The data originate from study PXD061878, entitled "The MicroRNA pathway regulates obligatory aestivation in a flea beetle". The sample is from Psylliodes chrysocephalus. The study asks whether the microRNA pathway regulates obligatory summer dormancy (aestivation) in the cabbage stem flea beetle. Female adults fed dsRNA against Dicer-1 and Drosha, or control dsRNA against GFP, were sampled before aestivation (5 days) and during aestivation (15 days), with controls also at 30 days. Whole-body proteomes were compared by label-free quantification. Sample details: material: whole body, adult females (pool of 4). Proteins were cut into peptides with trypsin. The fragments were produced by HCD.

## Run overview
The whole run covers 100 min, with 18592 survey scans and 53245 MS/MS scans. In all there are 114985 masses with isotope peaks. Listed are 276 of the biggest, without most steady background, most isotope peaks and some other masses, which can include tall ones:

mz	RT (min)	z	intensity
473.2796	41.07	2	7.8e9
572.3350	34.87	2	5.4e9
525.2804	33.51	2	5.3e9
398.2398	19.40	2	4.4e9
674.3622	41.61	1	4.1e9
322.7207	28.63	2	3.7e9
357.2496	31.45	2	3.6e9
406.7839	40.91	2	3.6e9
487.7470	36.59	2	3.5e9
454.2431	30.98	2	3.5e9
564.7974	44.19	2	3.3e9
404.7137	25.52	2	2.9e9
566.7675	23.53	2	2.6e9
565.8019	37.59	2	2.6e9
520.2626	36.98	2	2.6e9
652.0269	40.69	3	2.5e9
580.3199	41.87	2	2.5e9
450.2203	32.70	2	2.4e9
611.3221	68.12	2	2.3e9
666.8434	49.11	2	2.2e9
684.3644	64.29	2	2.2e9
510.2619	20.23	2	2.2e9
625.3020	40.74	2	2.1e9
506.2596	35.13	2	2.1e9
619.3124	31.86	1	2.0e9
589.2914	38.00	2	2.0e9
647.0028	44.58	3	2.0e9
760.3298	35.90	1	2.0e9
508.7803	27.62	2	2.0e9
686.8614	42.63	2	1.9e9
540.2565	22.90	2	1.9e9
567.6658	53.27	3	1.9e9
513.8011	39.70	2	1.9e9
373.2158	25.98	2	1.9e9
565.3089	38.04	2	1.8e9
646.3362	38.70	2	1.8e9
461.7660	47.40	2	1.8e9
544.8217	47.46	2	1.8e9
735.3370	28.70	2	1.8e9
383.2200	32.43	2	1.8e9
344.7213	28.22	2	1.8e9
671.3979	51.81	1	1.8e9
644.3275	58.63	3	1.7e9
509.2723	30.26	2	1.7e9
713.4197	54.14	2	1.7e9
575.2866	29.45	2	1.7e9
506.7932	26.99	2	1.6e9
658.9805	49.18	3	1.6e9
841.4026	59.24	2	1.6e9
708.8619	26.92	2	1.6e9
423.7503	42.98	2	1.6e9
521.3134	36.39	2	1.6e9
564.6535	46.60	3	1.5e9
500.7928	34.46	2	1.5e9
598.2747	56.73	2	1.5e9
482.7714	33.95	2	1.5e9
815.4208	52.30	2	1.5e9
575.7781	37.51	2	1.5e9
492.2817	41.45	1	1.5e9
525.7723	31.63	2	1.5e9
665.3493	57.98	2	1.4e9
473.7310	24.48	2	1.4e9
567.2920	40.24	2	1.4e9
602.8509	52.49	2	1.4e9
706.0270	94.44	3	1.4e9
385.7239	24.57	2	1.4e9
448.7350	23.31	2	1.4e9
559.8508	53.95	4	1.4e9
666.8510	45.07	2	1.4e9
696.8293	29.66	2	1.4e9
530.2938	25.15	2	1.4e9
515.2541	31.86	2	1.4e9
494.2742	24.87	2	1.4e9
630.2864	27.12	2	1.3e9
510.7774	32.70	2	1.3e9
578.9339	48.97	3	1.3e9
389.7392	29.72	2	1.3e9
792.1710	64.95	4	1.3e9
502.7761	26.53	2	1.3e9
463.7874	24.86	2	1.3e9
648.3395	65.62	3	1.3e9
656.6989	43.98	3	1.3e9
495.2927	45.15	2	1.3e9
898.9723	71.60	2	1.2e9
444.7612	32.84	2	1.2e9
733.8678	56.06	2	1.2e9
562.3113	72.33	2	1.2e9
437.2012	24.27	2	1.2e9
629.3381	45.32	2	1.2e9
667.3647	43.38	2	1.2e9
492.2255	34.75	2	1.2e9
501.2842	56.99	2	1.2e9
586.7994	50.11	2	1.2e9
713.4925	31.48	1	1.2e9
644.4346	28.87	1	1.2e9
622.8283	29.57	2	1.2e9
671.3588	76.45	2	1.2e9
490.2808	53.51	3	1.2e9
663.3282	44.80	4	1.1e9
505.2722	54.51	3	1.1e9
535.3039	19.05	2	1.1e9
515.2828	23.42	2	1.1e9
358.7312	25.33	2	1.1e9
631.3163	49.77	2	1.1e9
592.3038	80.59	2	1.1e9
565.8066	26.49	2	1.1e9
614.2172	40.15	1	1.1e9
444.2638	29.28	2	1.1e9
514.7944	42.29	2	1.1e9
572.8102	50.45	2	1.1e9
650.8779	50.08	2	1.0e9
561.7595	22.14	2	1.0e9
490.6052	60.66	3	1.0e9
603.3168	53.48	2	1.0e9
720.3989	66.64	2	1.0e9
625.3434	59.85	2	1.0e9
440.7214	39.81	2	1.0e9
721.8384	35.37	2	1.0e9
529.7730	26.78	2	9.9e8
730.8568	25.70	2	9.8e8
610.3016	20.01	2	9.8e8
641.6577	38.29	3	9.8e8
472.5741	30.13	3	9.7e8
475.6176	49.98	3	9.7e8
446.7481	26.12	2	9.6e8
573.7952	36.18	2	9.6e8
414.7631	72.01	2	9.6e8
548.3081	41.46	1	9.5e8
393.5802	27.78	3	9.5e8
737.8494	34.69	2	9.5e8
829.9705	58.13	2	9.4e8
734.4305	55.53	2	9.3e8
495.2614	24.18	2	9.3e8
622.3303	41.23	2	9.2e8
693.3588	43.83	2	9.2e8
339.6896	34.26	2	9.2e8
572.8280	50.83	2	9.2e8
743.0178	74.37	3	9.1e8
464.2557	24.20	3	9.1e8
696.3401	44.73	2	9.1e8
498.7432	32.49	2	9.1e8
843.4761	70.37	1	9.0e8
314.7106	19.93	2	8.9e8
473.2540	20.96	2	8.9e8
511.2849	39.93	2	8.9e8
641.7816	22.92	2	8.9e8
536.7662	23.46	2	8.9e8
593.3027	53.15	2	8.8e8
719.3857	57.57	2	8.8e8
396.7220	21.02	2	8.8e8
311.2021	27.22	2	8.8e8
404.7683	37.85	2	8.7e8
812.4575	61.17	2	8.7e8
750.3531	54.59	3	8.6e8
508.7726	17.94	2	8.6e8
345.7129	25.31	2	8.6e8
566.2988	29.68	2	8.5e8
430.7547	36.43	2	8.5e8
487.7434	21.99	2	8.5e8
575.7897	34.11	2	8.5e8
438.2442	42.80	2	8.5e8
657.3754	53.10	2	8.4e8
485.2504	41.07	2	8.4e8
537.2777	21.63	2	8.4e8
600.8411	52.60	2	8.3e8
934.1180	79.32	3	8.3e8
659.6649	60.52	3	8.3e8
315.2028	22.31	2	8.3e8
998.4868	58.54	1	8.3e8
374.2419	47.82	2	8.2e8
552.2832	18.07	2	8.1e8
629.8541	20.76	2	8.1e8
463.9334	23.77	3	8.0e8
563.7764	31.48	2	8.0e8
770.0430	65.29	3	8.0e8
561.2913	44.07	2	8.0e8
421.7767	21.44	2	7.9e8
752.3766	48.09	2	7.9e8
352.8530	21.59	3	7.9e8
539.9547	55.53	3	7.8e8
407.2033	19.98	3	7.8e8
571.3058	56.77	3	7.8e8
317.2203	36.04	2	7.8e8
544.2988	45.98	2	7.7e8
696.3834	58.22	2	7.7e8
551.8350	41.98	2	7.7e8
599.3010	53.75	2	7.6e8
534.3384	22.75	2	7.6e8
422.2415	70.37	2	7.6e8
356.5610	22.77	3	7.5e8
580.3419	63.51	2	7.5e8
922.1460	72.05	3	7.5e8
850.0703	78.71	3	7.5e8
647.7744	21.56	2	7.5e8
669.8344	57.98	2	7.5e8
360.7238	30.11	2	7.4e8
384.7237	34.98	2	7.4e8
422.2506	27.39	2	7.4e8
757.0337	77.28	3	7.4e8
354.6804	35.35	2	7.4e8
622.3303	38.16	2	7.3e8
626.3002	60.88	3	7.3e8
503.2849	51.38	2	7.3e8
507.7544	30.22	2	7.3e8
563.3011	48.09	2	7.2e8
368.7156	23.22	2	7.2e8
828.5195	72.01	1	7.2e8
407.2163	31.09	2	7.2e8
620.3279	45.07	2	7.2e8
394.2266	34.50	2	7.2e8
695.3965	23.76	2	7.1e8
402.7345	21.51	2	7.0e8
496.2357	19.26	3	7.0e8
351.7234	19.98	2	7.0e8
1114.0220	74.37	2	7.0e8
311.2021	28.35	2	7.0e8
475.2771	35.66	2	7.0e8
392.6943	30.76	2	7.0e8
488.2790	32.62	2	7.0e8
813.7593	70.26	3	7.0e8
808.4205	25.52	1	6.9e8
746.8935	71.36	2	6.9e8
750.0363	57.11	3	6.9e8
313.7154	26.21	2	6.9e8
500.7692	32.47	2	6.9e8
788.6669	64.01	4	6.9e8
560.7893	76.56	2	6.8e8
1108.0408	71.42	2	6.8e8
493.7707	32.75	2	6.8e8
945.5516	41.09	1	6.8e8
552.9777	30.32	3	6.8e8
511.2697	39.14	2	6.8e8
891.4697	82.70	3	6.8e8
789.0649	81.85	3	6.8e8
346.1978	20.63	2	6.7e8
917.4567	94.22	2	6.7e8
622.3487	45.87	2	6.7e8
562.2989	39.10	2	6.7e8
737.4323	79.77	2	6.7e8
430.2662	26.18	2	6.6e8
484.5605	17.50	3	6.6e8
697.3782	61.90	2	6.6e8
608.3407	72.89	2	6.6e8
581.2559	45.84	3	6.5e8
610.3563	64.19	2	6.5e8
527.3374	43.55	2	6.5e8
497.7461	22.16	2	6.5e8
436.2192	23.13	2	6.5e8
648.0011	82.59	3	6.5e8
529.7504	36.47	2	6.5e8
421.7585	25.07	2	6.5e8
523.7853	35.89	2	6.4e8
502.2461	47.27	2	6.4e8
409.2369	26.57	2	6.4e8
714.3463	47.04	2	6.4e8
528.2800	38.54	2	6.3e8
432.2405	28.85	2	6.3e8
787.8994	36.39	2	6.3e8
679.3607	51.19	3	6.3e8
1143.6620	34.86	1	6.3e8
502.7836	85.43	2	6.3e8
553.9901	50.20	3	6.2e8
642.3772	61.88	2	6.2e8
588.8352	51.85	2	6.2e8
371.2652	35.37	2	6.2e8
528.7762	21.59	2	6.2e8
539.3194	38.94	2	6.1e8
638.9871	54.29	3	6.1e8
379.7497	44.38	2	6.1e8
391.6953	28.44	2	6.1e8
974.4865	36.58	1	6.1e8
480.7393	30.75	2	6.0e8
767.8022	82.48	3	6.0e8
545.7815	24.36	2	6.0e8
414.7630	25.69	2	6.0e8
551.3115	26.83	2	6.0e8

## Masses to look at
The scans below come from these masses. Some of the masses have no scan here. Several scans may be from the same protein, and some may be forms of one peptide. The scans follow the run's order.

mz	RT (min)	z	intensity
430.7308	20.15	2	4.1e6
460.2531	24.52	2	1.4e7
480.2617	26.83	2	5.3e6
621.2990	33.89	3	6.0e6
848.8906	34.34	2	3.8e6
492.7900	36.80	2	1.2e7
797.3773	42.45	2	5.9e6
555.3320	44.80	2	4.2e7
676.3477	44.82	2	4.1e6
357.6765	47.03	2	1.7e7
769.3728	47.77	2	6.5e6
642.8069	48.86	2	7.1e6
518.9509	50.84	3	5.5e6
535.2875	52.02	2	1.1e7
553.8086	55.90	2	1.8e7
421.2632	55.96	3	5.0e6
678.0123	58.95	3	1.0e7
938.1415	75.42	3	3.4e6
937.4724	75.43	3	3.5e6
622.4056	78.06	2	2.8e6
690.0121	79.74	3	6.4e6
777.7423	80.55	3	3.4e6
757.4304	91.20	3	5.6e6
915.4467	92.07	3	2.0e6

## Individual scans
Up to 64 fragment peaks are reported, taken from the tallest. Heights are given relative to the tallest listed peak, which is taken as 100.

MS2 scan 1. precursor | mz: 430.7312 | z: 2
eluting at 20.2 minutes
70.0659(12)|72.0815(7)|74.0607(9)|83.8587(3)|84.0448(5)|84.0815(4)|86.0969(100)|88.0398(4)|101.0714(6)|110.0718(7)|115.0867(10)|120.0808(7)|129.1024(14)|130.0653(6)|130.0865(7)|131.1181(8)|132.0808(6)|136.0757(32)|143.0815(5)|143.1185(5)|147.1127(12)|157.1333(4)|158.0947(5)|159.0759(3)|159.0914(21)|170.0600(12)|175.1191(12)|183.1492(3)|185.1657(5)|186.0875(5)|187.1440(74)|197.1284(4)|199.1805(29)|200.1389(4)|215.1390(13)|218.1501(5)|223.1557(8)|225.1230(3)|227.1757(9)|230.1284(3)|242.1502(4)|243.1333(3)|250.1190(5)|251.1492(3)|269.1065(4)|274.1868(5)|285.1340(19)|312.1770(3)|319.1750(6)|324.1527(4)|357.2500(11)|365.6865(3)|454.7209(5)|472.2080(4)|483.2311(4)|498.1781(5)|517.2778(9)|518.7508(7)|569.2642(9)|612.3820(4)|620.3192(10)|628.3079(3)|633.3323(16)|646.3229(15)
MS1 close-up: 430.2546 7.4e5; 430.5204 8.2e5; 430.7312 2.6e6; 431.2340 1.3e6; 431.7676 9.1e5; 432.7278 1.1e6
Fragment matches: 147.1127 is y1 +K, 357.2500 is y3 +PI, 517.2778 is y4 +C(+57.02), 646.3229 is y5 +E, 215.1390 is b2 +TL, 129.1024 is y1-H2O, 130.0865 is y1-NH3, 628.3079 is y5-H2O, 197.1284 is b2-H2O, 74.0607 is a1, 187.1440 is a2, 225.1230 is LE-H2O internal, 243.1333 is LE internal, 70.0659 is Imm-P, 84.0448 is Imm-E-H2O, 84.0815 is Imm-K-NH3, 86.0969 is Imm-L/I
Assignment: TLEC(+57.02)PIK
Probability: 98%

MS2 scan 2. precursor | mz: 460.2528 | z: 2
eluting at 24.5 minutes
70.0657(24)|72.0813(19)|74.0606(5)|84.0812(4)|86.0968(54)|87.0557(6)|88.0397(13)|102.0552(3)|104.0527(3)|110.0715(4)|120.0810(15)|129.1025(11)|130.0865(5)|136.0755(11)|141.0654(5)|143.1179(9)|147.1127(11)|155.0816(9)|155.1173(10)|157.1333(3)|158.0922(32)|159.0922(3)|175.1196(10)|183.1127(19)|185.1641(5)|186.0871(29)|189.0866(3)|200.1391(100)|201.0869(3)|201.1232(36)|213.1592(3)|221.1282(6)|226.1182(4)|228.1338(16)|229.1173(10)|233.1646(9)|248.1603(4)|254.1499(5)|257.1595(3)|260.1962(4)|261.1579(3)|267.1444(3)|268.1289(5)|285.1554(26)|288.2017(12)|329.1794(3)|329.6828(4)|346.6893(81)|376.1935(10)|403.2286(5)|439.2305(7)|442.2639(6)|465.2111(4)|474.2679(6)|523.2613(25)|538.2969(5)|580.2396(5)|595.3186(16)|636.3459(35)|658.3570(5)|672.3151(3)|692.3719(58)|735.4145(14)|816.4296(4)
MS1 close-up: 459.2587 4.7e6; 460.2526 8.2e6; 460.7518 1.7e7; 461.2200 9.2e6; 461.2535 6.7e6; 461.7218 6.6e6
Fragment matches: 175.1196 is y1 +R, 439.2305 is y3 +YT, 538.2969 is y4 +V, 595.3186 is y5 +G, 692.3719 is y6 +P, 346.6893 is y6²⁺, 403.2286 is y7²⁺ +L, 228.1338 is b2 +NL, 158.0922 is y1-NH3, 87.0557 is a1, 200.1391 is a2, 155.0816 is PG internal, 254.1499 is PGV internal, 70.0657 is Imm-P, 72.0813 is Imm-V, 74.0606 is Imm-T, 86.0968 is Imm-L/I, 136.0755 is Imm-Y
Assignment: NLPGVYTR
Probability: 99%

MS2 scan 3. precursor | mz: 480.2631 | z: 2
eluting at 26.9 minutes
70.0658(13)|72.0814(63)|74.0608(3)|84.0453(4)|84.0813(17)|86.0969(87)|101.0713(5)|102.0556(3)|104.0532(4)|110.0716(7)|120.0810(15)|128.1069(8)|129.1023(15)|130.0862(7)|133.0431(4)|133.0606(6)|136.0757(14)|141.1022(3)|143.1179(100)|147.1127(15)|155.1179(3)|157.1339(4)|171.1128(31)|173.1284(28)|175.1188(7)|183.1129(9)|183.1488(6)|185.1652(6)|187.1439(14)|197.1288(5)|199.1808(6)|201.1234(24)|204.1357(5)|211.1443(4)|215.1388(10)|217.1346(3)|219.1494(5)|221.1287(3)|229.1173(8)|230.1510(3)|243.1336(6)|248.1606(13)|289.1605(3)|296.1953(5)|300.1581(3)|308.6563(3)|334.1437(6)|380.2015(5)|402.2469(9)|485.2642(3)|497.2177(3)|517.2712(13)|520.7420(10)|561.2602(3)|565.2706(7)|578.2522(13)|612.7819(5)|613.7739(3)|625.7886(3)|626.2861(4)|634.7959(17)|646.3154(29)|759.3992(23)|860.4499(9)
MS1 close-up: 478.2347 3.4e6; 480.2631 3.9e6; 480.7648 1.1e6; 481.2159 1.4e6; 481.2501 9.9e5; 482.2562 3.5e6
Fragment matches: 175.1188 is y1 +R, 289.1605 is y2 +N, 402.2469 is y3 +L, 517.2712 is y4 +D, 646.3154 is y5 +E, 759.3992 is y6 +I, 380.2015 is y6²⁺, 860.4499 is y7 +T, 201.1234 is b2 +VT, 183.1129 is b2-H2O, 296.1953 is b3-H2O, 173.1284 is a2, 187.1439 is TI-CO internal, 197.1288 is TI-H2O internal, 215.1388 is TI internal, 229.1173 is DL internal, 243.1336 is IE internal, 72.0814 is Imm-V, 74.0608 is Imm-T, 84.0453 is Imm-E-H2O, 86.0969 is Imm-L/I, 102.0556 is Imm-E
Assignment: VTIEDLNR
Probability: 99%

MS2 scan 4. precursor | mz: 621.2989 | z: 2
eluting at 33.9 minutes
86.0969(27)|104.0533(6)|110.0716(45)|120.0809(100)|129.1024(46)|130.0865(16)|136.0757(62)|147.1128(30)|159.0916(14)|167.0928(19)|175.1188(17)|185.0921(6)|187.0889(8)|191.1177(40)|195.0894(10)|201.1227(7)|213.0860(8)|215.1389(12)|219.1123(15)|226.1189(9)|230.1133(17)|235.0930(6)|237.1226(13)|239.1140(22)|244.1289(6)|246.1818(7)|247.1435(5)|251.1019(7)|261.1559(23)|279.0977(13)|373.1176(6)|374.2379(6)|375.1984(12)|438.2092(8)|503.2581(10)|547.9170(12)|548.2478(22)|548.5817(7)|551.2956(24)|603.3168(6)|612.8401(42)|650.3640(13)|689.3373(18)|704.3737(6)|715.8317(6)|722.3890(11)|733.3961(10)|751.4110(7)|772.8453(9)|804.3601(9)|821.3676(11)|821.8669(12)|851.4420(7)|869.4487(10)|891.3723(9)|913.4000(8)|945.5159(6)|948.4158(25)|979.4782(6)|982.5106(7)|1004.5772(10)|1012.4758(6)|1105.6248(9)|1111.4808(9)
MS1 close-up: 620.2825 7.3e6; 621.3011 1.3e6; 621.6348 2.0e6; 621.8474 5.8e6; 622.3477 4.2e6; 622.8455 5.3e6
Fragment matches: no ion series assigned
Assignment: no confident match

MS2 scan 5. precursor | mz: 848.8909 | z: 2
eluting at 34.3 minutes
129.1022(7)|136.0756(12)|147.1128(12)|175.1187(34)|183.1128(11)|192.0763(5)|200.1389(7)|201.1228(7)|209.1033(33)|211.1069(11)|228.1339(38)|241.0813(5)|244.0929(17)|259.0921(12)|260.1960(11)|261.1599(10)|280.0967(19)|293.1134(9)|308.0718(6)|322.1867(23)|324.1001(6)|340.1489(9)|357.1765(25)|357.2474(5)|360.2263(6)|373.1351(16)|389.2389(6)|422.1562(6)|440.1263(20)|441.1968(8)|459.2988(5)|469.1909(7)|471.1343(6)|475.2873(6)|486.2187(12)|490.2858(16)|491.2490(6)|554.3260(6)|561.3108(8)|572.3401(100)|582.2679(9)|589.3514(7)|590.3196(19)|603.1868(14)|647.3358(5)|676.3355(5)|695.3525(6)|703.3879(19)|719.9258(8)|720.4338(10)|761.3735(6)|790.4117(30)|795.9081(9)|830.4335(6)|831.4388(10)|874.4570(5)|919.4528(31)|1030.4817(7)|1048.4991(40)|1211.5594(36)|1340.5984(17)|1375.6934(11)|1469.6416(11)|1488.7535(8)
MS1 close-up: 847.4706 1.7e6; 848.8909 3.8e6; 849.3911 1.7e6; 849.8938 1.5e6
Fragment matches: 147.1128 is y1 +K, 260.1960 is y2 +L, 475.2873 is y5 +GGT, 572.3401 is y6 +P, 790.4117 is y8 +SM, 919.4528 is y9 +E, 1048.4991 is y10 +E, 1211.5594 is y11 +Y, 1340.5984 is y12 +E, 1469.6416 is y13 +E, 228.1339 is b2 +LN, 357.1765 is b3 +E, 486.2187 is b4 +E, 129.1022 is y1-H2O, 554.3260 is y6-H2O, 1030.4817 is y10-H2O, 211.1069 is b2-NH3, 340.1489 is b3-NH3, 469.1909 is b4-NH3, 200.1389 is a2, 241.0813 is EE-H2O internal, 244.0929 is NE internal, 259.0921 is EE internal, 293.1134 is EY internal, 373.1351 is NEE internal, 422.1562 is EEY internal, 136.0756 is Imm-Y
Assignment: LNEEYEESMPGGTLK
Probability: 99%

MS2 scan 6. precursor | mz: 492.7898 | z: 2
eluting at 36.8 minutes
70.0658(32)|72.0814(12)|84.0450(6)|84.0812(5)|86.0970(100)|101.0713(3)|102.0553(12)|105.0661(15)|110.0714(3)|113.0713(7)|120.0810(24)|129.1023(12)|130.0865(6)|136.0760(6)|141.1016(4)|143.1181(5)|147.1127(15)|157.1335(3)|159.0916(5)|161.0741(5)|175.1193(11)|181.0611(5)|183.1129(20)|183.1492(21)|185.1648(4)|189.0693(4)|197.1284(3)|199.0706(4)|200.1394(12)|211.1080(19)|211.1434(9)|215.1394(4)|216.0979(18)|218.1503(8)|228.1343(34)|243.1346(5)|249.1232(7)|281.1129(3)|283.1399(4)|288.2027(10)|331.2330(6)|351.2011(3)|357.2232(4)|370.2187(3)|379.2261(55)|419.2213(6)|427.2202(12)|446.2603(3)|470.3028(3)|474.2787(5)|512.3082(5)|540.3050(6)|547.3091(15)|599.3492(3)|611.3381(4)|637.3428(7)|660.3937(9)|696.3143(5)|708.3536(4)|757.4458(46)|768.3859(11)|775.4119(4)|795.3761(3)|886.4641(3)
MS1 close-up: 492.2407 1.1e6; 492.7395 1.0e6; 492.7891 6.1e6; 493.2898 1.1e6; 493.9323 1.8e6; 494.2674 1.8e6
Fragment matches: 147.1127 is y1 +K, 218.1503 is y2 +A, 331.2330 is y3 +I, 446.2603 is y4 +D, 547.3091 is y5 +T, 660.3937 is y6 +L, 757.4458 is y7 +P, 379.2261 is y7²⁺, 228.1343 is b2 +IN, 129.1023 is y1-H2O, 130.0865 is y1-NH3, 370.2187 is y7-H2O²⁺, 211.1080 is b2-NH3, 200.1394 is a2, 183.1492 is PL-CO internal, 197.1284 is LT-H2O internal, 211.1434 is PL internal, 215.1394 is LT internal, 427.2202 is PLTD internal, 540.3050 is PLTDI internal, 611.3381 is PLTDIA internal, 70.0658 is Imm-P, 84.0812 is Imm-K-NH3, 86.0970 is Imm-L/I
Assignment: INPLTDIAK
Probability: 99%

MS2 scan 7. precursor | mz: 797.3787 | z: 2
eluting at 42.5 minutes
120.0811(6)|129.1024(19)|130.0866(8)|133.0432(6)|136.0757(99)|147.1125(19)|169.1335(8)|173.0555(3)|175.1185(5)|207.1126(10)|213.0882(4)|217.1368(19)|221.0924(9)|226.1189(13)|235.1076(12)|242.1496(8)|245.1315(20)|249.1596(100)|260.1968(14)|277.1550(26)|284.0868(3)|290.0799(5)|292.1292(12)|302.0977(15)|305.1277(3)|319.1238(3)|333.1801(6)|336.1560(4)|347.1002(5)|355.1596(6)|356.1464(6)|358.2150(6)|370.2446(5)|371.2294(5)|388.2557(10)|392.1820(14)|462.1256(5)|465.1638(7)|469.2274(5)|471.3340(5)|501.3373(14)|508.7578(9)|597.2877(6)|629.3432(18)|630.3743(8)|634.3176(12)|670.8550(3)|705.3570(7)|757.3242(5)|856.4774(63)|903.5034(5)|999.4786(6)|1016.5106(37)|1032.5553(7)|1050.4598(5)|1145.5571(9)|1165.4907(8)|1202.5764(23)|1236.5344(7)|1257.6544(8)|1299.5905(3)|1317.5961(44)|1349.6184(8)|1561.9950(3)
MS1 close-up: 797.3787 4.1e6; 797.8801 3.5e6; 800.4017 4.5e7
Fragment matches: 147.1125 is y1 +K, 634.3176 is y5, 705.3570 is y6 +A, 1165.4907 is y10, 1236.5344 is y11 +A, 1349.6184 is y12 +L, 245.1315 is b2 +IM, 358.2150 is b3 +L, 129.1024 is y1-H2O, 130.0866 is y1-NH3, 217.1368 is a2, 120.0811 is Imm-F
Assignment: IMLADSEEAPDFQK
Probability: 90%

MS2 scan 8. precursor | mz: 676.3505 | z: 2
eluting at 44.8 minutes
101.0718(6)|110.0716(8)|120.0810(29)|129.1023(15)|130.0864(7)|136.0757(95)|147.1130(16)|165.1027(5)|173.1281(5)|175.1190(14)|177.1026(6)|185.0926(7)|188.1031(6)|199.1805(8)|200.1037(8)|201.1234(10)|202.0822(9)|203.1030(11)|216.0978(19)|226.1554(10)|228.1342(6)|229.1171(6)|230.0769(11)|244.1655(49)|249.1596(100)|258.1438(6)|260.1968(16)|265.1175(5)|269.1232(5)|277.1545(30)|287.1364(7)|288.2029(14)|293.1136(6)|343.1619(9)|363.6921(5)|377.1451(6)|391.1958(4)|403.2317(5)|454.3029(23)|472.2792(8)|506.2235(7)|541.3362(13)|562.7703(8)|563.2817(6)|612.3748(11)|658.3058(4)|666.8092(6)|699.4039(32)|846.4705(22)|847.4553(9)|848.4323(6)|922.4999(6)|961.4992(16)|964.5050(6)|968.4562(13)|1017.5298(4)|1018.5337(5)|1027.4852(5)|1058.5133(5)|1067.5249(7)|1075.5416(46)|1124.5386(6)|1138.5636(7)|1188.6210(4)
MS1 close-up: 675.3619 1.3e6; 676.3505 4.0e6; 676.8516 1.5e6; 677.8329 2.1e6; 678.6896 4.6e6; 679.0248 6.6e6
Fragment matches: 147.1130 is y1 +K, 244.1655 is y2 +P, 454.3029 is y4 +PL, 541.3362 is y5 +S, 612.3748 is y6 +A, 699.4039 is y7 +S, 846.4705 is y8 +F, 961.4992 is y9 +D, 1075.5416 is y10 +N, 1188.6210 is y11 +L, 277.1545 is b2 +YL, 391.1958 is b3 +N, 506.2235 is b4 +D, 129.1023 is y1-H2O, 130.0864 is y1-NH3, 226.1554 is y2-H2O, 1058.5133 is y10-NH3, 249.1596 is a2, 185.0926 is SP internal, 202.0822 is ND-CO internal, 228.1342 is LN internal, 230.0769 is ND internal, 343.1619 is LND internal, 377.1451 is NDF internal, 120.0810 is Imm-F, 136.0757 is Imm-Y
Assignment: YLNDFSASPLPK
Probability: 99%
Probable second peptide in the scan: NTAVSEIEDTFK (2+), giving 216.0978 is b2, 287.1364 is b3, 968.4562 is y8, 1067.5249 is y9, 1138.5636 is y10

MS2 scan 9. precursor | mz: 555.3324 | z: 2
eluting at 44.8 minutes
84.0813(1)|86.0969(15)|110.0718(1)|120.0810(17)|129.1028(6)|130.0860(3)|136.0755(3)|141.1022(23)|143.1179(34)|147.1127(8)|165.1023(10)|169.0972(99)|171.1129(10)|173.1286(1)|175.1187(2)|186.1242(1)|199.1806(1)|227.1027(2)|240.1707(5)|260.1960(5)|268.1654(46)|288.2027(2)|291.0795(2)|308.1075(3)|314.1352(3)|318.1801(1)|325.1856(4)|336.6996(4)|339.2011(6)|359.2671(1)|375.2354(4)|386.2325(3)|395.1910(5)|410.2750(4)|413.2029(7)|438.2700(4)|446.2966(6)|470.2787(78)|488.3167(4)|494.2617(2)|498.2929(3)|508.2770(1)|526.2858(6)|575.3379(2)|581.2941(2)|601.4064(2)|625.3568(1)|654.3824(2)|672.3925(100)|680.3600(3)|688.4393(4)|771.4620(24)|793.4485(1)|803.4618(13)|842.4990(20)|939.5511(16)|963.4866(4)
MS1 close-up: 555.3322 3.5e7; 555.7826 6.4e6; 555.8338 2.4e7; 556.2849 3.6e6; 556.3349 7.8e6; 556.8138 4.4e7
Fragment matches: 147.1127 is y1 +K, 260.1960 is y2 +L, 359.2671 is y3 +V, 446.2966 is y4 +S, 575.3379 is y5 +E, 672.3925 is y6 +P, 336.6996 is y6²⁺, 771.4620 is y7 +V, 386.2325 is y7²⁺, 842.4990 is y8 +A, 939.5511 is y9 +P, 470.2787 is y9²⁺, 171.1129 is b2 +GL, 268.1654 is b3 +P, 339.2011 is b4 +A, 438.2700 is b5 +V, 129.1028 is y1-H2O, 130.0860 is y1-NH3, 654.3824 is y6-H2O, 143.1179 is a2, 240.1707 is a3, 410.2750 is a5, 141.1022 is PA-CO internal, 169.0972 is PA internal, 227.1027 is PE internal, 314.1352 is PES internal, 413.2029 is VPES internal, 494.2617 is PAVPE internal, 526.2858 is PESVL internal, 581.2941 is PAVPES internal, 84.0813 is Imm-K-NH3, 86.0969 is Imm-L/I
Assignment: GLPAVPESVLK
Probability: 99%
Probable second peptide in the scan: FC(+57.02)DSLISIR (2+), giving 175.1187 is y1, 288.2027 is y2, 308.1075 is b2, 375.2354 is y3, 488.3167 is y4, 601.4064 is y5, 688.4393 is y6, 803.4618 is y7, 963.4866 is y8

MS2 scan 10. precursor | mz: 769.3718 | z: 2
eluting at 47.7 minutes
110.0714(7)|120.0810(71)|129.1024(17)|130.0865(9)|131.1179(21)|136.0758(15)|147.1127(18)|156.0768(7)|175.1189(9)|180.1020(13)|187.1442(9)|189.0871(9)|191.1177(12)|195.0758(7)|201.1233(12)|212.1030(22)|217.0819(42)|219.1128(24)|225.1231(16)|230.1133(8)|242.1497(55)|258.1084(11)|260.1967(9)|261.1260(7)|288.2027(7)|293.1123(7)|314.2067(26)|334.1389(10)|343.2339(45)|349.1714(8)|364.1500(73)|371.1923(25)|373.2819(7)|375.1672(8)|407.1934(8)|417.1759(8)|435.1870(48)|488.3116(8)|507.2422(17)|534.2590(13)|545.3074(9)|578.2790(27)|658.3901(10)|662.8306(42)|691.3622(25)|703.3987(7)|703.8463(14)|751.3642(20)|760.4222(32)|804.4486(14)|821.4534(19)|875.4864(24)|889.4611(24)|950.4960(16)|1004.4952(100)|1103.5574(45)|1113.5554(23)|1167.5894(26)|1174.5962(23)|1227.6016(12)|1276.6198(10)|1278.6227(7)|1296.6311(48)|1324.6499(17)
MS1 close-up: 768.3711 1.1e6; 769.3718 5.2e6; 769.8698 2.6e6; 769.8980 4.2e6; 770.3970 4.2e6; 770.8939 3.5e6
Fragment matches: 147.1127 is y1 +K, 260.1967 is y2 +L, 373.2819 is y3 +L, 488.3116 is y4 +D, 703.3987 is y6 +SQ, 760.4222 is y7 +G, 889.4611 is y8 +E, 1004.4952 is y9 +D, 1103.5574 is y10 +V, 1174.5962 is y11 +A, 217.0819 is b2 +TD, 364.1500 is b3 +F, 435.1870 is b4 +A, 534.2590 is b5 +V, 129.1024 is y1-H2O, 130.0865 is y1-NH3, 417.1759 is b4-H2O, 189.0871 is a2, 407.1934 is a4, 191.1177 is FA-CO internal, 219.1128 is FA internal, 334.1389 is DFA internal, 120.0810 is Imm-F
Assignment: TDFAVDEGSQDLLK
Probability: 99%
Probable second peptide in the scan: IQEYEALLASASDK (2+), giving 242.1497 is b2, 349.1714 is y3, 371.1923 is b3, 507.2422 is y5, 578.2790 is y6, 691.3622 is y7, 804.4486 is y8, 875.4864 is y9, 1167.5894 is y11, 1296.6311 is y12

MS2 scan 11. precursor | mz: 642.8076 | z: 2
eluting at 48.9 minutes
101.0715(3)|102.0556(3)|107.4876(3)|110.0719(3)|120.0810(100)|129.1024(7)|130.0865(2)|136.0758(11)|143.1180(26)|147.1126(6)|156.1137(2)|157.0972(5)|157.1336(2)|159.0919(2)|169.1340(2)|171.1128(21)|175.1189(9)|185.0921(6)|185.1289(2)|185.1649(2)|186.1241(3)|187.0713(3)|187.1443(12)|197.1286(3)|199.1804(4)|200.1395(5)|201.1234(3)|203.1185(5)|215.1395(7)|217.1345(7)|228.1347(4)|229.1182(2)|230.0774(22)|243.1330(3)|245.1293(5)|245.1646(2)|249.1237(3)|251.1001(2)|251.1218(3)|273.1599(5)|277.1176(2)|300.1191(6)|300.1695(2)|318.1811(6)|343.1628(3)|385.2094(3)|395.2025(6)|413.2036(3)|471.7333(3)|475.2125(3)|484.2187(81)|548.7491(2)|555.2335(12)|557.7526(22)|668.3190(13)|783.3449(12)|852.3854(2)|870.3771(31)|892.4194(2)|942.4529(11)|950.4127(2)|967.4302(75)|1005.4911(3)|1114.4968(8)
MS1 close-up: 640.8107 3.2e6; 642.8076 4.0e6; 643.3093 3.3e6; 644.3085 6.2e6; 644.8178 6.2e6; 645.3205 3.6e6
Fragment matches: 175.1189 is y1 +R, 395.2025 is y3 +GY, 555.2335 is y4 +C(+57.02), 668.3190 is y5 +I, 783.3449 is y6 +D, 870.3771 is y7 +S, 967.4302 is y8 +P, 484.2187 is y8²⁺, 1114.4968 is y9 +F, 557.7526 is y9²⁺, 171.1128 is b2 +GI, 318.1811 is b3 +F, 475.2125 is y8-H2O²⁺, 548.7491 is y9-H2O²⁺, 300.1695 is b3-H2O, 143.1180 is a2, 157.0972 is PS-CO internal, 185.0921 is PS internal, 201.1234 is DI-CO internal, 217.1345 is FP-CO internal, 229.1182 is DI internal, 245.1293 is FP internal, 300.1191 is PSD internal, 413.2036 is PSDI internal, 120.0810 is Imm-F, 136.0758 is Imm-Y
Assignment: GIFPSDIC(+57.02)GYR
Probability: 99%

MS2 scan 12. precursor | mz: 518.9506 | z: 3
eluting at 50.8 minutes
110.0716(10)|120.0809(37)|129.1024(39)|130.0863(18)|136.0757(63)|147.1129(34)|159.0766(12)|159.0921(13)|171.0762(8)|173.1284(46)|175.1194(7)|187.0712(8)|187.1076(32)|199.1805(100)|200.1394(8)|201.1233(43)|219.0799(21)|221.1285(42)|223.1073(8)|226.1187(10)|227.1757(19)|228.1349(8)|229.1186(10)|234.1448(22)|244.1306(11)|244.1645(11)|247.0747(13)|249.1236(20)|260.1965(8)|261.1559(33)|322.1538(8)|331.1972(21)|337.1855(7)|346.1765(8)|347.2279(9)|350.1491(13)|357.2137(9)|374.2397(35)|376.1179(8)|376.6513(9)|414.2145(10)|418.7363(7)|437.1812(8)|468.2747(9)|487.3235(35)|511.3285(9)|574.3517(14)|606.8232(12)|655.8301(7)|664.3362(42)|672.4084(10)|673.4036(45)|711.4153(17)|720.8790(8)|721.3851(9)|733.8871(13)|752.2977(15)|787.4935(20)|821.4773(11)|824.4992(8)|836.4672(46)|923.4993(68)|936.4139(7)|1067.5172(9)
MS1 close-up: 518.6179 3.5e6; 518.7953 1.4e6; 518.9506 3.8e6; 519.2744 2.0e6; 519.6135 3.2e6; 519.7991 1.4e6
Fragment matches: 147.1129 is y1 +K, 261.1559 is y2 +N, 374.2397 is y3 +I, 487.3235 is y4 +I, 244.1645 is y4²⁺, 574.3517 is y5 +S, 711.4153 is y6 +H, 824.4992 is y7 +L, 606.8232 is y10²⁺ +MEQ, 664.3362 is y11²⁺ +D, 720.8790 is y12²⁺ +I, 227.1757 is b2 +LI, 1067.5172 is b9, 129.1024 is y1-H2O, 130.0863 is y1-NH3, 244.1306 is y2-NH3, 357.2137 is y3-NH3, 655.8301 is y11-NH3²⁺, 199.1805 is a2, 376.1179 is DME internal, 110.0716 is Imm-H, 721.3851 is y12²⁺+i
Assignment: LIDMEQLHSIINK isolated at M+1
Probability: 99%

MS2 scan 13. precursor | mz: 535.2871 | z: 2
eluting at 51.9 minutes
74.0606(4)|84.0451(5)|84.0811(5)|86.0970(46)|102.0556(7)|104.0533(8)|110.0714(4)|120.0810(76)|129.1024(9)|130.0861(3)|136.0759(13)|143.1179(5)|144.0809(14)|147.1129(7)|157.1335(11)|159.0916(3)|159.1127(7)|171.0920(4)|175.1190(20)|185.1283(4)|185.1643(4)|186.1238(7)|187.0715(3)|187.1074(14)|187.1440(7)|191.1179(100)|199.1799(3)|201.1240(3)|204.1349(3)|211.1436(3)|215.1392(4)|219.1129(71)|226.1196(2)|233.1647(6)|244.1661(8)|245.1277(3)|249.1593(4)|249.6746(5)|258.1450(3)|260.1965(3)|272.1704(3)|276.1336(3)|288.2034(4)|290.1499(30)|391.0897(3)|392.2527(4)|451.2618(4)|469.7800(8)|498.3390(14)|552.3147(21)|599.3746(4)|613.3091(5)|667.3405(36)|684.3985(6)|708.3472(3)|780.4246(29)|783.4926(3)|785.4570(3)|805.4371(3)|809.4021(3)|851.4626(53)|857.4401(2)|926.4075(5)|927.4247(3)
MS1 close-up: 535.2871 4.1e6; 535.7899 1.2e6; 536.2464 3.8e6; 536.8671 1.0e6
Fragment matches: 175.1190 is y1 +R, 288.2034 is y2 +L, 451.2618 is y3 +Y, 552.3147 is y4 +T, 667.3405 is y5 +D, 780.4246 is y6 +L, 851.4626 is y7 +A, 219.1129 is b2 +AF, 290.1499 is b3 +A, 191.1179 is a2, 157.1335 is AL-CO internal, 185.1283 is AL internal, 74.0606 is Imm-T, 86.0970 is Imm-L/I, 120.0810 is Imm-F, 136.0759 is Imm-Y
Assignment: AFALDTYLR
Probability: 99%

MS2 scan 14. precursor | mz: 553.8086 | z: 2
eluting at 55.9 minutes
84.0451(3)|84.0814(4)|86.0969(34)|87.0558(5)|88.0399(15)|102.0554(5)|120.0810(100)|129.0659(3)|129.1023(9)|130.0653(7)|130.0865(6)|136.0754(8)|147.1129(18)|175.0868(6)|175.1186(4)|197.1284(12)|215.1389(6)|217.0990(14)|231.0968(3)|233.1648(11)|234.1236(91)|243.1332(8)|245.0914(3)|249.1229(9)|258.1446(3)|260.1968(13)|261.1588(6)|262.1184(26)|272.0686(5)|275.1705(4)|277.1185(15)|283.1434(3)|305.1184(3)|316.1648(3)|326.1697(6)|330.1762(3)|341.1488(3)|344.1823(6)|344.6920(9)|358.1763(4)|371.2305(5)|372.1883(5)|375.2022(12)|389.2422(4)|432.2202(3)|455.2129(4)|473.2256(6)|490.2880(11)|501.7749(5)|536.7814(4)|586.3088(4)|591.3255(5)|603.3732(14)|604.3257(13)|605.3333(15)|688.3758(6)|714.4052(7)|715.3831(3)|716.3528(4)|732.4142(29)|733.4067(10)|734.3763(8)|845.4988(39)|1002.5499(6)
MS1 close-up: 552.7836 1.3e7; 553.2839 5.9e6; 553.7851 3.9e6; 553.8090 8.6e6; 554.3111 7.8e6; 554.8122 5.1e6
Fragment matches: 147.1129 is y1 +K, 260.1968 is y2 +L, 389.2422 is y3 +E, 490.2880 is y4 +T, 603.3732 is y5 +L, 732.4142 is y6 +E, 845.4988 is y7 +L, 262.1184 is b2 +NF, 375.2022 is b3 +L, 129.1023 is y1-H2O, 130.0865 is y1-NH3, 371.2305 is y3-H2O, 714.4052 is y6-H2O, 715.3831 is y6-NH3, 245.0914 is b2-NH3, 358.1763 is b3-NH3, 87.0558 is a1, 234.1236 is a2, 197.1284 is LT-H2O internal, 215.1389 is LT internal, 231.0968 is TE internal, 233.1648 is FL-CO internal, 243.1332 is LE internal, 261.1588 is FL internal, 326.1697 is ELT-H2O internal, 344.1823 is ELT internal, 473.2256 is ELTE internal, 84.0451 is Imm-E-H2O, 84.0814 is Imm-K-NH3, 86.0969 is Imm-L/I, 102.0554 is Imm-E, 120.0810 is Imm-F
Assignment: NFLELTELK
Probability: 99%

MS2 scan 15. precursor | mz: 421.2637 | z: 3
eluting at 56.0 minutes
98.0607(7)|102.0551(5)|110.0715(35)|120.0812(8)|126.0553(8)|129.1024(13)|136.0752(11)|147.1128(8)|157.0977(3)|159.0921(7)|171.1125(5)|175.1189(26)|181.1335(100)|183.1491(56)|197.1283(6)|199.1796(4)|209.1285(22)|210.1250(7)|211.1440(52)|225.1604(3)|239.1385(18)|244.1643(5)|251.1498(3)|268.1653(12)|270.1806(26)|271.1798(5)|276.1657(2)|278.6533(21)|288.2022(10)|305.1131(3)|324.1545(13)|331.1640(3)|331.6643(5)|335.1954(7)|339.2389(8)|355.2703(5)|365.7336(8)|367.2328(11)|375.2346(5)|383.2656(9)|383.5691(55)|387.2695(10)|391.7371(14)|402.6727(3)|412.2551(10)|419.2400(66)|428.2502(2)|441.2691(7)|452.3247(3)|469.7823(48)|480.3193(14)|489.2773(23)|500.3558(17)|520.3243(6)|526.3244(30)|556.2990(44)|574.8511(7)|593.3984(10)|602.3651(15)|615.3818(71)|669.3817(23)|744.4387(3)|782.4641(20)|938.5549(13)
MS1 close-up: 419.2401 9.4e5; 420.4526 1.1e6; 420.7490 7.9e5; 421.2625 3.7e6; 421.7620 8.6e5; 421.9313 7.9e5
Fragment matches: 175.1189 is y1 +R, 419.2400 is y3 +PF, 210.1250 is y3²⁺, 556.2990 is y4 +H, 278.6533 is y4²⁺, 669.3817 is y5 +I, 335.1954 is y5²⁺, 782.4641 is y6 +L, 391.7371 is y6²⁺, 441.2691 is y7²⁺ +V, 938.5549 is y8 +G, 469.7823 is y8²⁺, 526.3244 is y9²⁺ +L, 574.8511 is y10²⁺ +P, 383.5691 is y10³⁺, 211.1440 is b2 +LP, 480.3193 is b5 +LGV, 593.3984 is b6 +L, 183.1491 is a2, 452.3247 is a5, 129.1024 is GV-CO internal, 157.0977 is GV internal, 171.1125 is LG internal, 251.1498 is IH internal, 268.1653 is PLG internal, 270.1806 is LGV internal, 367.2328 is PLGV internal, 383.2656 is LGVL internal, 110.0715 is Imm-H, 120.0812 is Imm-F
Assignment: LPLGVLIHPFR
Probability: 99%

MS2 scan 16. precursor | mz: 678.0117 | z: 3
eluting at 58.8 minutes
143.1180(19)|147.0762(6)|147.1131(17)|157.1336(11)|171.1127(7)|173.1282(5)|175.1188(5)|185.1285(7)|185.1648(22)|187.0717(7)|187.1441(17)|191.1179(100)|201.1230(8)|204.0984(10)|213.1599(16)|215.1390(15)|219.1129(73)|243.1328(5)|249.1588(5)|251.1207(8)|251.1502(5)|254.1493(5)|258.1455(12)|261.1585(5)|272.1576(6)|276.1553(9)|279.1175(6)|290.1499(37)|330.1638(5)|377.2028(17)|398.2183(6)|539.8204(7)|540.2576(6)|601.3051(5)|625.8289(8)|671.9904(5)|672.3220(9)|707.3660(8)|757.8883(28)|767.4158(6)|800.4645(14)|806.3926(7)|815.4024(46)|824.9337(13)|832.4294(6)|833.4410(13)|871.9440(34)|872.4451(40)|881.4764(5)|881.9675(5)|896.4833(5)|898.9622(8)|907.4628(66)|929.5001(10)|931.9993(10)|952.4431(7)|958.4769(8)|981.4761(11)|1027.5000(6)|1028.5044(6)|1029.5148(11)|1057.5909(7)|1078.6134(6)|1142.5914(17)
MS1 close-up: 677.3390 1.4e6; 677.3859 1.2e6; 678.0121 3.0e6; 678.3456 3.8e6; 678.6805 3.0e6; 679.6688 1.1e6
Fragment matches: 147.1131 is y1 +K, 276.1553 is y2 +E, 377.2028 is y3 +T, 981.4761 is y8, 625.8289 is y10²⁺ +LR, 707.3660 is y11²⁺ +Y, 757.8883 is y12²⁺ +T, 815.4024 is y13²⁺ +D, 871.9440 is y14²⁺ +L, 907.4628 is y15²⁺ +A, 219.1129 is b2 +AF, 290.1499 is b3 +A, 258.1455 is y2-H2O, 806.3926 is y13-H2O²⁺, 601.3051 is b6-H2O, 191.1179 is a2, 157.1336 is AL-CO internal, 185.1285 is AL internal, 330.1638 is LDT internal, 872.4451 is y14²⁺+i
Assignment: AFALDTYLRPAC(+57.02)LYTEK
Probability: 99%

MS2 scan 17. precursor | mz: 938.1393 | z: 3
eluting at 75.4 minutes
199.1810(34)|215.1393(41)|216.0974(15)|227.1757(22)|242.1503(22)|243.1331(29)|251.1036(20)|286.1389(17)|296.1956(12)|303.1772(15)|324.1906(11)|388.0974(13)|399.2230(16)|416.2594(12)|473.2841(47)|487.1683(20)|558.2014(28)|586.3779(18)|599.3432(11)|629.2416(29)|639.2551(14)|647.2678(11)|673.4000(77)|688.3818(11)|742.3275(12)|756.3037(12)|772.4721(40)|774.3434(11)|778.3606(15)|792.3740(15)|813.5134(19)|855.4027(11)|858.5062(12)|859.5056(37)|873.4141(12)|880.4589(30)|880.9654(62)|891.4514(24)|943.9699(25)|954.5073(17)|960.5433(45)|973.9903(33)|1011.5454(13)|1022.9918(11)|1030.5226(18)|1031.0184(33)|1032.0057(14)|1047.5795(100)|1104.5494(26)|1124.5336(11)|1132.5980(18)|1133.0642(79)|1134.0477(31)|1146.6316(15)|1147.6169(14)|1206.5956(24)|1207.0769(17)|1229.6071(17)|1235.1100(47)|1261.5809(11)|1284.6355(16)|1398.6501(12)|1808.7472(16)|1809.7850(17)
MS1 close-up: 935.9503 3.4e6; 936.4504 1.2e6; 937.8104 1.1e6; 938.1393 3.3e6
Fragment matches: 303.1772 is y2 +QR, 416.2594 is y3 +L, 473.2841 is y4 +G, 586.3779 is y5 +L, 673.4000 is y6 +S, 772.4721 is y7 +V, 859.5056 is y8 +S, 960.5433 is y9 +T, 1047.5795 is y10 +S, 1146.6316 is y11 +V, 227.1757 is b2 +II, 792.3740 is b7, 891.4514 is b8 +V, 296.1956 is b3-H2O, 199.1810 is a2, 286.1389 is DAV internal
Assignment: IISYEDAVSQLNDDTVSTSVSLGLQR isolated at M+2
Probability: 70%
Next best: IISYEDAVSQLN(+0.98)DDTVSTSVSLGLQR isolated at M+1 25%; IISYEDAVSQ(+0.98)LNDDTVSTSVSLGLQR isolated at M+1 5%
A deamidated peptide is hard to tell from a heavier isotope of the unmodified one.

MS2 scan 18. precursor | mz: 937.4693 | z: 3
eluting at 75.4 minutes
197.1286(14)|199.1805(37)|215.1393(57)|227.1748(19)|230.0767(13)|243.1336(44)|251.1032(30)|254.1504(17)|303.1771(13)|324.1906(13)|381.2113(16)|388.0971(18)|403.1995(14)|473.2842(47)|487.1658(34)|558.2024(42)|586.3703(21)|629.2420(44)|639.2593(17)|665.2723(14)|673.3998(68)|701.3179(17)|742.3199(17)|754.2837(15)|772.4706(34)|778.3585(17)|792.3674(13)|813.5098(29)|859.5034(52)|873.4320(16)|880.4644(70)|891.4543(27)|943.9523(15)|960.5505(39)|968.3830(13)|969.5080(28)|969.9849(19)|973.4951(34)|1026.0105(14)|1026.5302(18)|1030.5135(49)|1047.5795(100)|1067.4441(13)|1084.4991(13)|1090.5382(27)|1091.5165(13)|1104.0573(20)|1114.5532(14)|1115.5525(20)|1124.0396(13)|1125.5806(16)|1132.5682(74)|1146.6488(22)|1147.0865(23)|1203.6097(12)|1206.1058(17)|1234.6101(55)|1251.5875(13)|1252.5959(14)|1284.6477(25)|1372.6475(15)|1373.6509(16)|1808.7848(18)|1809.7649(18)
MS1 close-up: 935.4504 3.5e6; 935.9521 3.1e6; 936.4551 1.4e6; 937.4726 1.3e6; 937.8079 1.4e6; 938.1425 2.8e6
Fragment matches: 303.1771 is y2 +QR, 473.2842 is y4 +GL, 586.3703 is y5 +L, 673.3998 is y6 +S, 772.4706 is y7 +V, 859.5034 is y8 +S, 960.5505 is y9 +T, 1047.5795 is y10 +S, 1146.6488 is y11 +V, 227.1748 is b2 +II, 792.3674 is b7, 891.4543 is b8 +V, 873.4320 is b8-H2O, 199.1805 is a2
Assignment: IISYEDAVSQLNDDTVSTSVSLGLQR
Probability: 90%

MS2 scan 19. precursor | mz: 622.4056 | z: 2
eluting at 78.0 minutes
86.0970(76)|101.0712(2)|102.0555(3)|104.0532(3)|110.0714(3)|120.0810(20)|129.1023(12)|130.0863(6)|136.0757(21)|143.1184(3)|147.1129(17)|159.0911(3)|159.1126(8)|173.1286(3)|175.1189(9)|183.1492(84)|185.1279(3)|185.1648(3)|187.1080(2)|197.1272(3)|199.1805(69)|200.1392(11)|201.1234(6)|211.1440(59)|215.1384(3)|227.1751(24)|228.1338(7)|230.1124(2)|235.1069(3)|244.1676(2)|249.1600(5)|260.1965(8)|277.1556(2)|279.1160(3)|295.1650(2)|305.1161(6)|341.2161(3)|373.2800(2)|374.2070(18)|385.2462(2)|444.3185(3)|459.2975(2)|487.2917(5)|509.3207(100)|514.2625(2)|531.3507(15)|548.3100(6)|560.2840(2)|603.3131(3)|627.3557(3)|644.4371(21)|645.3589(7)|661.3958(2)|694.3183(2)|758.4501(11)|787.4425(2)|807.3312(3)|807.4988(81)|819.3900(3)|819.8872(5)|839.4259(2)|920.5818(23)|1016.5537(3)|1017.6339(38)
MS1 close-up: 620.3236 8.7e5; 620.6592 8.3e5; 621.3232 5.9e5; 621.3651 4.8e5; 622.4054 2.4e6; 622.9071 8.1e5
Fragment matches: 147.1129 is y1 +K, 260.1965 is y2 +L, 373.2800 is y3 +L, 444.3185 is y4 +A, 531.3507 is y5 +S, 644.4371 is y6 +I, 807.4988 is y7 +Y, 920.5818 is y8 +L, 1017.6339 is y9 +P, 509.3207 is y9²⁺, 227.1751 is b2 +LL, 129.1023 is y1-H2O, 130.0863 is y1-NH3, 199.1805 is a2, 173.1286 is IS-CO internal, 183.1492 is LP-CO internal, 185.1279 is AL internal, 201.1234 is IS internal, 211.1440 is LP internal, 249.1600 is LY-CO internal, 277.1556 is LY internal, 374.2070 is PLY internal, 385.2462 is ISAL internal, 487.2917 is LPLY internal, 645.3589 is PLYISA internal, 86.0970 is Imm-L/I, 136.0757 is Imm-Y
Assignment: LLPLYISALLK
Probability: 99%

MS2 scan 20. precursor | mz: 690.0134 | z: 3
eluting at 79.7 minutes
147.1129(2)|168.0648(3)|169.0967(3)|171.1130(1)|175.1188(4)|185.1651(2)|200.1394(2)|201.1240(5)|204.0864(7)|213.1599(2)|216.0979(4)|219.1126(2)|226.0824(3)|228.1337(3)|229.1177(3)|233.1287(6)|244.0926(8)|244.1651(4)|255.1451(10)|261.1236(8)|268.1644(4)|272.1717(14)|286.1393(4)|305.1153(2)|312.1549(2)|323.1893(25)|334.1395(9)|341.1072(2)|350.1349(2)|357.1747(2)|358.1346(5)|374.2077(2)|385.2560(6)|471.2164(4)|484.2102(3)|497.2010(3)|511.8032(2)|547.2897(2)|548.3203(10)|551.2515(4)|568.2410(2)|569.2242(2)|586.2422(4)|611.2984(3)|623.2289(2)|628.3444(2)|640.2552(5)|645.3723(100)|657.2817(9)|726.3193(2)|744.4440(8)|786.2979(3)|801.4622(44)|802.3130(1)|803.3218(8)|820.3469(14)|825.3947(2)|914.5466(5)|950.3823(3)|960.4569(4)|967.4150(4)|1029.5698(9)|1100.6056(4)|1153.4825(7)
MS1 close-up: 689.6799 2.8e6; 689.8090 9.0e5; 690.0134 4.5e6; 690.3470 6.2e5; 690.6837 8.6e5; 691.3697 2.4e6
Fragment matches: 175.1188 is y1 +R, 272.1717 is y2 +P, 385.2560 is y3 +I, 548.3203 is y4 +Y, 645.3723 is y5 +P, 323.1893 is y5²⁺, 744.4440 is y6 +V, 801.4622 is y7 +G, 914.5466 is y8 +I, 1029.5698 is y9 +D, 1100.6056 is y10 +A, 244.0926 is b2 +NE, 358.1346 is b3 +N, 471.2164 is b4 +L, 586.2422 is b5 +D, 657.2817 is b6 +A, 820.3469 is b7 +Y, 967.4150 is b8 +F, 1153.4825 is b10 +AD, 255.1451 is y2-NH3, 628.3444 is y5-NH3, 226.0824 is b2-H2O, 341.1072 is b3-NH3, 568.2410 is b5-H2O, 569.2242 is b5-NH3, 640.2552 is b6-NH3, 803.3218 is b7-NH3, 950.3823 is b8-NH3, 216.0979 is a2, 171.1130 is IG internal, 200.1394 is NL-CO internal, 201.1240 is LD-CO internal, 219.1126 is FA internal, 228.1337 is NL internal, 229.1177 is LD internal, 233.1287 is PY-CO internal, 261.1236 is PY internal, 286.1393 is DIG internal, 334.1395 is FAD internal, 350.1349 is DAY internal, 357.1747 is ENL internal, 374.2077 is PYI internal, 497.2010 is DAYF internal
Assignment: NENLDAYFADIGVPYIPR isolated at M+1
Probability: 99%

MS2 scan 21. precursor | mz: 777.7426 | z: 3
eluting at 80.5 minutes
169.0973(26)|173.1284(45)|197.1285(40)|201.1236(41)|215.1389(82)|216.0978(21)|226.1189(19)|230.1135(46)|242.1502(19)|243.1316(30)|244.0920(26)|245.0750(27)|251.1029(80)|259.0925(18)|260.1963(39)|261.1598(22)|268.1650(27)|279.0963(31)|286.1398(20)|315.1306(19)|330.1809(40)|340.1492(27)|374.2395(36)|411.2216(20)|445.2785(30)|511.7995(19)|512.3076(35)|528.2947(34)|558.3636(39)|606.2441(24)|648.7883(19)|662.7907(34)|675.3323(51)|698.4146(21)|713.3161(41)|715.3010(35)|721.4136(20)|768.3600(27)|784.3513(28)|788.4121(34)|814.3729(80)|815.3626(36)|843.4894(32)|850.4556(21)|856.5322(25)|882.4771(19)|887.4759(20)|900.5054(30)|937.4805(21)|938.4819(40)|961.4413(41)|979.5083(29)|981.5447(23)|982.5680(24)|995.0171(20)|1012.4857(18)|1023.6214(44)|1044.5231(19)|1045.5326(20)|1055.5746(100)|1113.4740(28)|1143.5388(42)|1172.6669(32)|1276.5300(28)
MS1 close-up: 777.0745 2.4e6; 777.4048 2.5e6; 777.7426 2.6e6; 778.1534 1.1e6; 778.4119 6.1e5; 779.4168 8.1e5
Fragment matches: 260.1963 is y2 +KL, 374.2395 is y3 +N, 721.4136 is y6 +SFL, 850.4556 is y7 +E, 979.5083 is y8 +E, 1044.5231 is y18²⁺, 698.4146 is b6, 900.5054 is b8 +TT
Assignment: KLDLDLTTYSSLEESFLNKL isolated at M+2
Probability: 85%

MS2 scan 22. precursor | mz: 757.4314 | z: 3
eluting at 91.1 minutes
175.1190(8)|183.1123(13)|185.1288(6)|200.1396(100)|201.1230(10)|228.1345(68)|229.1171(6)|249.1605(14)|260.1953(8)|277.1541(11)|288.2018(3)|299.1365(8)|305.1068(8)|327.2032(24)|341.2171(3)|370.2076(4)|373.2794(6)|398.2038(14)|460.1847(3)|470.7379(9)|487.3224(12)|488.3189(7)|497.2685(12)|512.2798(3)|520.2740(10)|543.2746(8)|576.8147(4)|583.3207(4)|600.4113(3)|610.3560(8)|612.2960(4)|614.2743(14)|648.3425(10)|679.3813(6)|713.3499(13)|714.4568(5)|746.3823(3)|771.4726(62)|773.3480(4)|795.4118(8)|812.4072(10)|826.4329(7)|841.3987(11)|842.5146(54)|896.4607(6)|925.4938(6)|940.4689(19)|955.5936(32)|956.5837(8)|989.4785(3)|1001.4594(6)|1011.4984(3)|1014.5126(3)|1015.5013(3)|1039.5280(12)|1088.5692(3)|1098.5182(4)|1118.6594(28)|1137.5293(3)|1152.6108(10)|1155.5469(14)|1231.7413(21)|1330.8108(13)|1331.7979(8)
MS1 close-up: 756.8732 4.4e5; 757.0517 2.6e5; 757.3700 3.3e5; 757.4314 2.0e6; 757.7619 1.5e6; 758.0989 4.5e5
Fragment matches: 260.1953 is y2 +LK, 373.2794 is y3 +L, 487.3224 is y4 +N, 600.4113 is y5 +L, 714.4568 is y6 +N, 771.4726 is y7 +G, 842.5146 is y8 +A, 955.5936 is y9 +L, 1118.6594 is y10 +Y, 1231.7413 is y11 +L, 1330.8108 is y12 +V, 228.1345 is b2 +NI, 327.2032 is b3 +V, 543.2746 is b5 +TD, 841.3987 is b8 +PSN, 940.4689 is b9 +V, 1039.5280 is b10 +V, 1152.6108 is b11 +L, 200.1396 is a2, 183.1123 is VT-H2O internal, 185.1288 is LA internal, 201.1230 is VT internal, 249.1605 is LY-CO internal, 277.1541 is LY internal, 299.1365 is PSN internal, 341.2171 is LNL internal, 398.2038 is PSNV internal, 497.2685 is PSNVV internal, 610.3560 is PSNVVL internal
Assignment: NIVTDPSNVVLYLAGNLNLLK
Probability: 99%

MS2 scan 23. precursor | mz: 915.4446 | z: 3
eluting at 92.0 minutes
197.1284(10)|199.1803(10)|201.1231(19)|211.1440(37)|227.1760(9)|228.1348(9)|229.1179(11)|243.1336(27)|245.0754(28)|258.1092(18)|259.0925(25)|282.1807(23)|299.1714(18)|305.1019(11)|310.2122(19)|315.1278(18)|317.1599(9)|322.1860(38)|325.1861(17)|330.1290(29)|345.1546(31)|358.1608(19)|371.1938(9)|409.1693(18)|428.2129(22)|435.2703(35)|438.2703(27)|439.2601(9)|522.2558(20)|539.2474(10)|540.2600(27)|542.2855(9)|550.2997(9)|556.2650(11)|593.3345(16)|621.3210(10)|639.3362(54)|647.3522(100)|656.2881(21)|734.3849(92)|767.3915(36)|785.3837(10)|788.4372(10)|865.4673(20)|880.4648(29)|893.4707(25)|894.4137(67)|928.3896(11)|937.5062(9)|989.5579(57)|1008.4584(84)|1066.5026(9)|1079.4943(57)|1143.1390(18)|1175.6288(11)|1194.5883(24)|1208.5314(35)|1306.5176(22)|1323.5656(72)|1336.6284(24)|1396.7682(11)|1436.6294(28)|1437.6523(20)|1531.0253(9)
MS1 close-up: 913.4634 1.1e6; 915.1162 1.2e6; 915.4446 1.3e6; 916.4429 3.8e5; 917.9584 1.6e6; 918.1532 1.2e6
Fragment matches: 322.1860 is y2 +FR, 435.2703 is y3 +L, 550.2997 is y4 +D, 647.3522 is y5 +P, 734.3849 is y6 +S, 894.4137 is y7 +C(+57.02), 1008.4584 is y8 +N, 1079.4943 is y9 +A, 1208.5314 is y10 +E, 1323.5656 is y11 +D, 1436.6294 is y12 +L, 259.0925 is b2 +EE, 330.1290 is b3 +A, 540.2600 is b5 +PL, 639.3362 is b6 +V, 767.3915 is b7 +Q, 880.4648 is b8 +L, 937.5062 is b9 +G, 1194.5883 is b11 +QE, 1306.5176 is y11-NH3, 409.1693 is b4-H2O, 522.2558 is b5-H2O, 621.3210 is b6-H2O, 199.1803 is LL-CO internal, 201.1231 is LD-CO internal, 211.1440 is PL internal, 227.1760 is LL internal, 228.1348 is VQ internal, 229.1179 is LD internal, 243.1336 is EL internal, 245.0754 is DE internal, 258.1092 is QE internal, 282.1807 is APL internal, 299.1714 is QLG internal, 310.2122 is PLV internal, 315.1278 is GQE internal, 358.1608 is LDE internal, 371.1938 is QEL internal, 428.2129 is LGQE internal, 438.2703 is PLVQ internal
Assignment: EEAPLVQLGQELLDEANC(+57.02)SPDLFR isolated at M+1
Probability: 98%

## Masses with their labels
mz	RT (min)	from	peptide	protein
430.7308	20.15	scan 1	TLEC(+57.02)PIK	Serine protease snake-like (A0A9P0CD42)
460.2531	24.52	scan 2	NLPGVYTR	Serine protease snake-like (A0A9P0CD42)
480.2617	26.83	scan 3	VTIEDLNR	Peptidase M16C associated domain-containing protein (A0A9P0CYU9)
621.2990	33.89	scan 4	unknown	-
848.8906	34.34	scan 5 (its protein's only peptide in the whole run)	LNEEYEESMPGGTLK	Lipocalin/cytosolic fatty-acid binding domain-containing protein (A0A9P0CI40) (rests on one peptide)
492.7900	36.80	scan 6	INPLTDIAK	Peptidase M16C associated domain-containing protein (A0A9P0CYU9)
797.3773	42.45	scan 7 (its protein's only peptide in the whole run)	IMLADSEEAPDFQK	CHK kinase-like domain-containing protein (A0A9P0G9L1) (rests on one peptide)
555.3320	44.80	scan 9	GLPAVPESVLK	Large ribosomal subunit protein uL30 (A0A9P0GEJ5)
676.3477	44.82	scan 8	YLNDFSASPLPK	Peptidase M16C associated domain-containing protein (A0A9P0CYU9)
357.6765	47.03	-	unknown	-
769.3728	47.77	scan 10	TDFAVDEGSQDLLK	Serine protease snake-like (A0A9P0CD42)
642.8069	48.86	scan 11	GIFPSDIC(+57.02)GYR	a variant or close relative of Serine protease snake-like (A0A9P0CD42)
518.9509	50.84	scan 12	LIDMEQLHSIINK isolated at M+1	Peptidase M16C associated domain-containing protein (A0A9P0CYU9)
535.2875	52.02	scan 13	AFALDTYLR	Serine protease snake-like (A0A9P0CD42)
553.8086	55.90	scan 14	NFLELTELK	V-type proton ATPase subunit a (A0A9P0GKD2)
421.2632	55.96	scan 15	LPLGVLIHPFR	Protein transport protein Sec24A (A0A9P0G5F2)
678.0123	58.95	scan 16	AFALDTYLRPAC(+57.02)LYTEK	Serine protease snake-like (A0A9P0CD42)
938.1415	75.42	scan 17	IISYEDAVSQLNDDTVSTSVSLGLQR isolated at M+2 (uncertain)	Peptidase M16C associated domain-containing protein (A0A9P0CYU9)
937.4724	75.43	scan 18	IISYEDAVSQLNDDTVSTSVSLGLQR	Peptidase M16C associated domain-containing protein (A0A9P0CYU9)
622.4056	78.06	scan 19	LLPLYISALLK	Protein transport protein Sec24A (A0A9P0G5F2)
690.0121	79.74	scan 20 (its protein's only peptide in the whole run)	NENLDAYFADIGVPYIPR isolated at M+1	Lipocalin/cytosolic fatty-acid binding domain-containing protein (A0A9P0CI40) (rests on one peptide)
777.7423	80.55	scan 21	KLDLDLTTYSSLEESFLNKL isolated at M+2	Peptidase M16C associated domain-containing protein (A0A9P0CYU9)
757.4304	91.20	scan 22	NIVTDPSNVVLYLAGNLNLLK	Peptidase M16C associated domain-containing protein (A0A9P0CYU9)
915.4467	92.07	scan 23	EEAPLVQLGQELLDEANC(+57.02)SPDLFR isolated at M+1	Protein transport protein Sec24A (A0A9P0G5F2)

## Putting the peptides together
- Scans 1, 2, 10, 11, 13 and 16: 6 peptides of Serine protease snake-like (PSYICH_LOCUS2599, A0A9P0CD42) or of its close relatives.
- Scans 3, 6, 8, 12, 17, 18, 21 and 22: 7 peptides of Peptidase M16C associated domain-containing protein (PSYICH_LOCUS8755, A0A9P0CYU9). These scans cover residues 312-323, 379-391, 429-437, 602-627, 745-765, 958-965 and 1000-1019 of its 1019 residues.
- Scans 5 and 20: 2 peptides of Lipocalin/cytosolic fatty-acid binding domain-containing protein (PSYICH_LOCUS2060, A0A9P0CI40). These scans cover residues 13-30 and 66-80 of its 134 residues.
- Scans 15, 19 and 23: 3 peptides of Protein transport protein Sec24A (PSYICH_LOCUS534, A0A9P0G5F2). These scans cover residues 465-488, 506-516 and 999-1009 of its 1194 residues.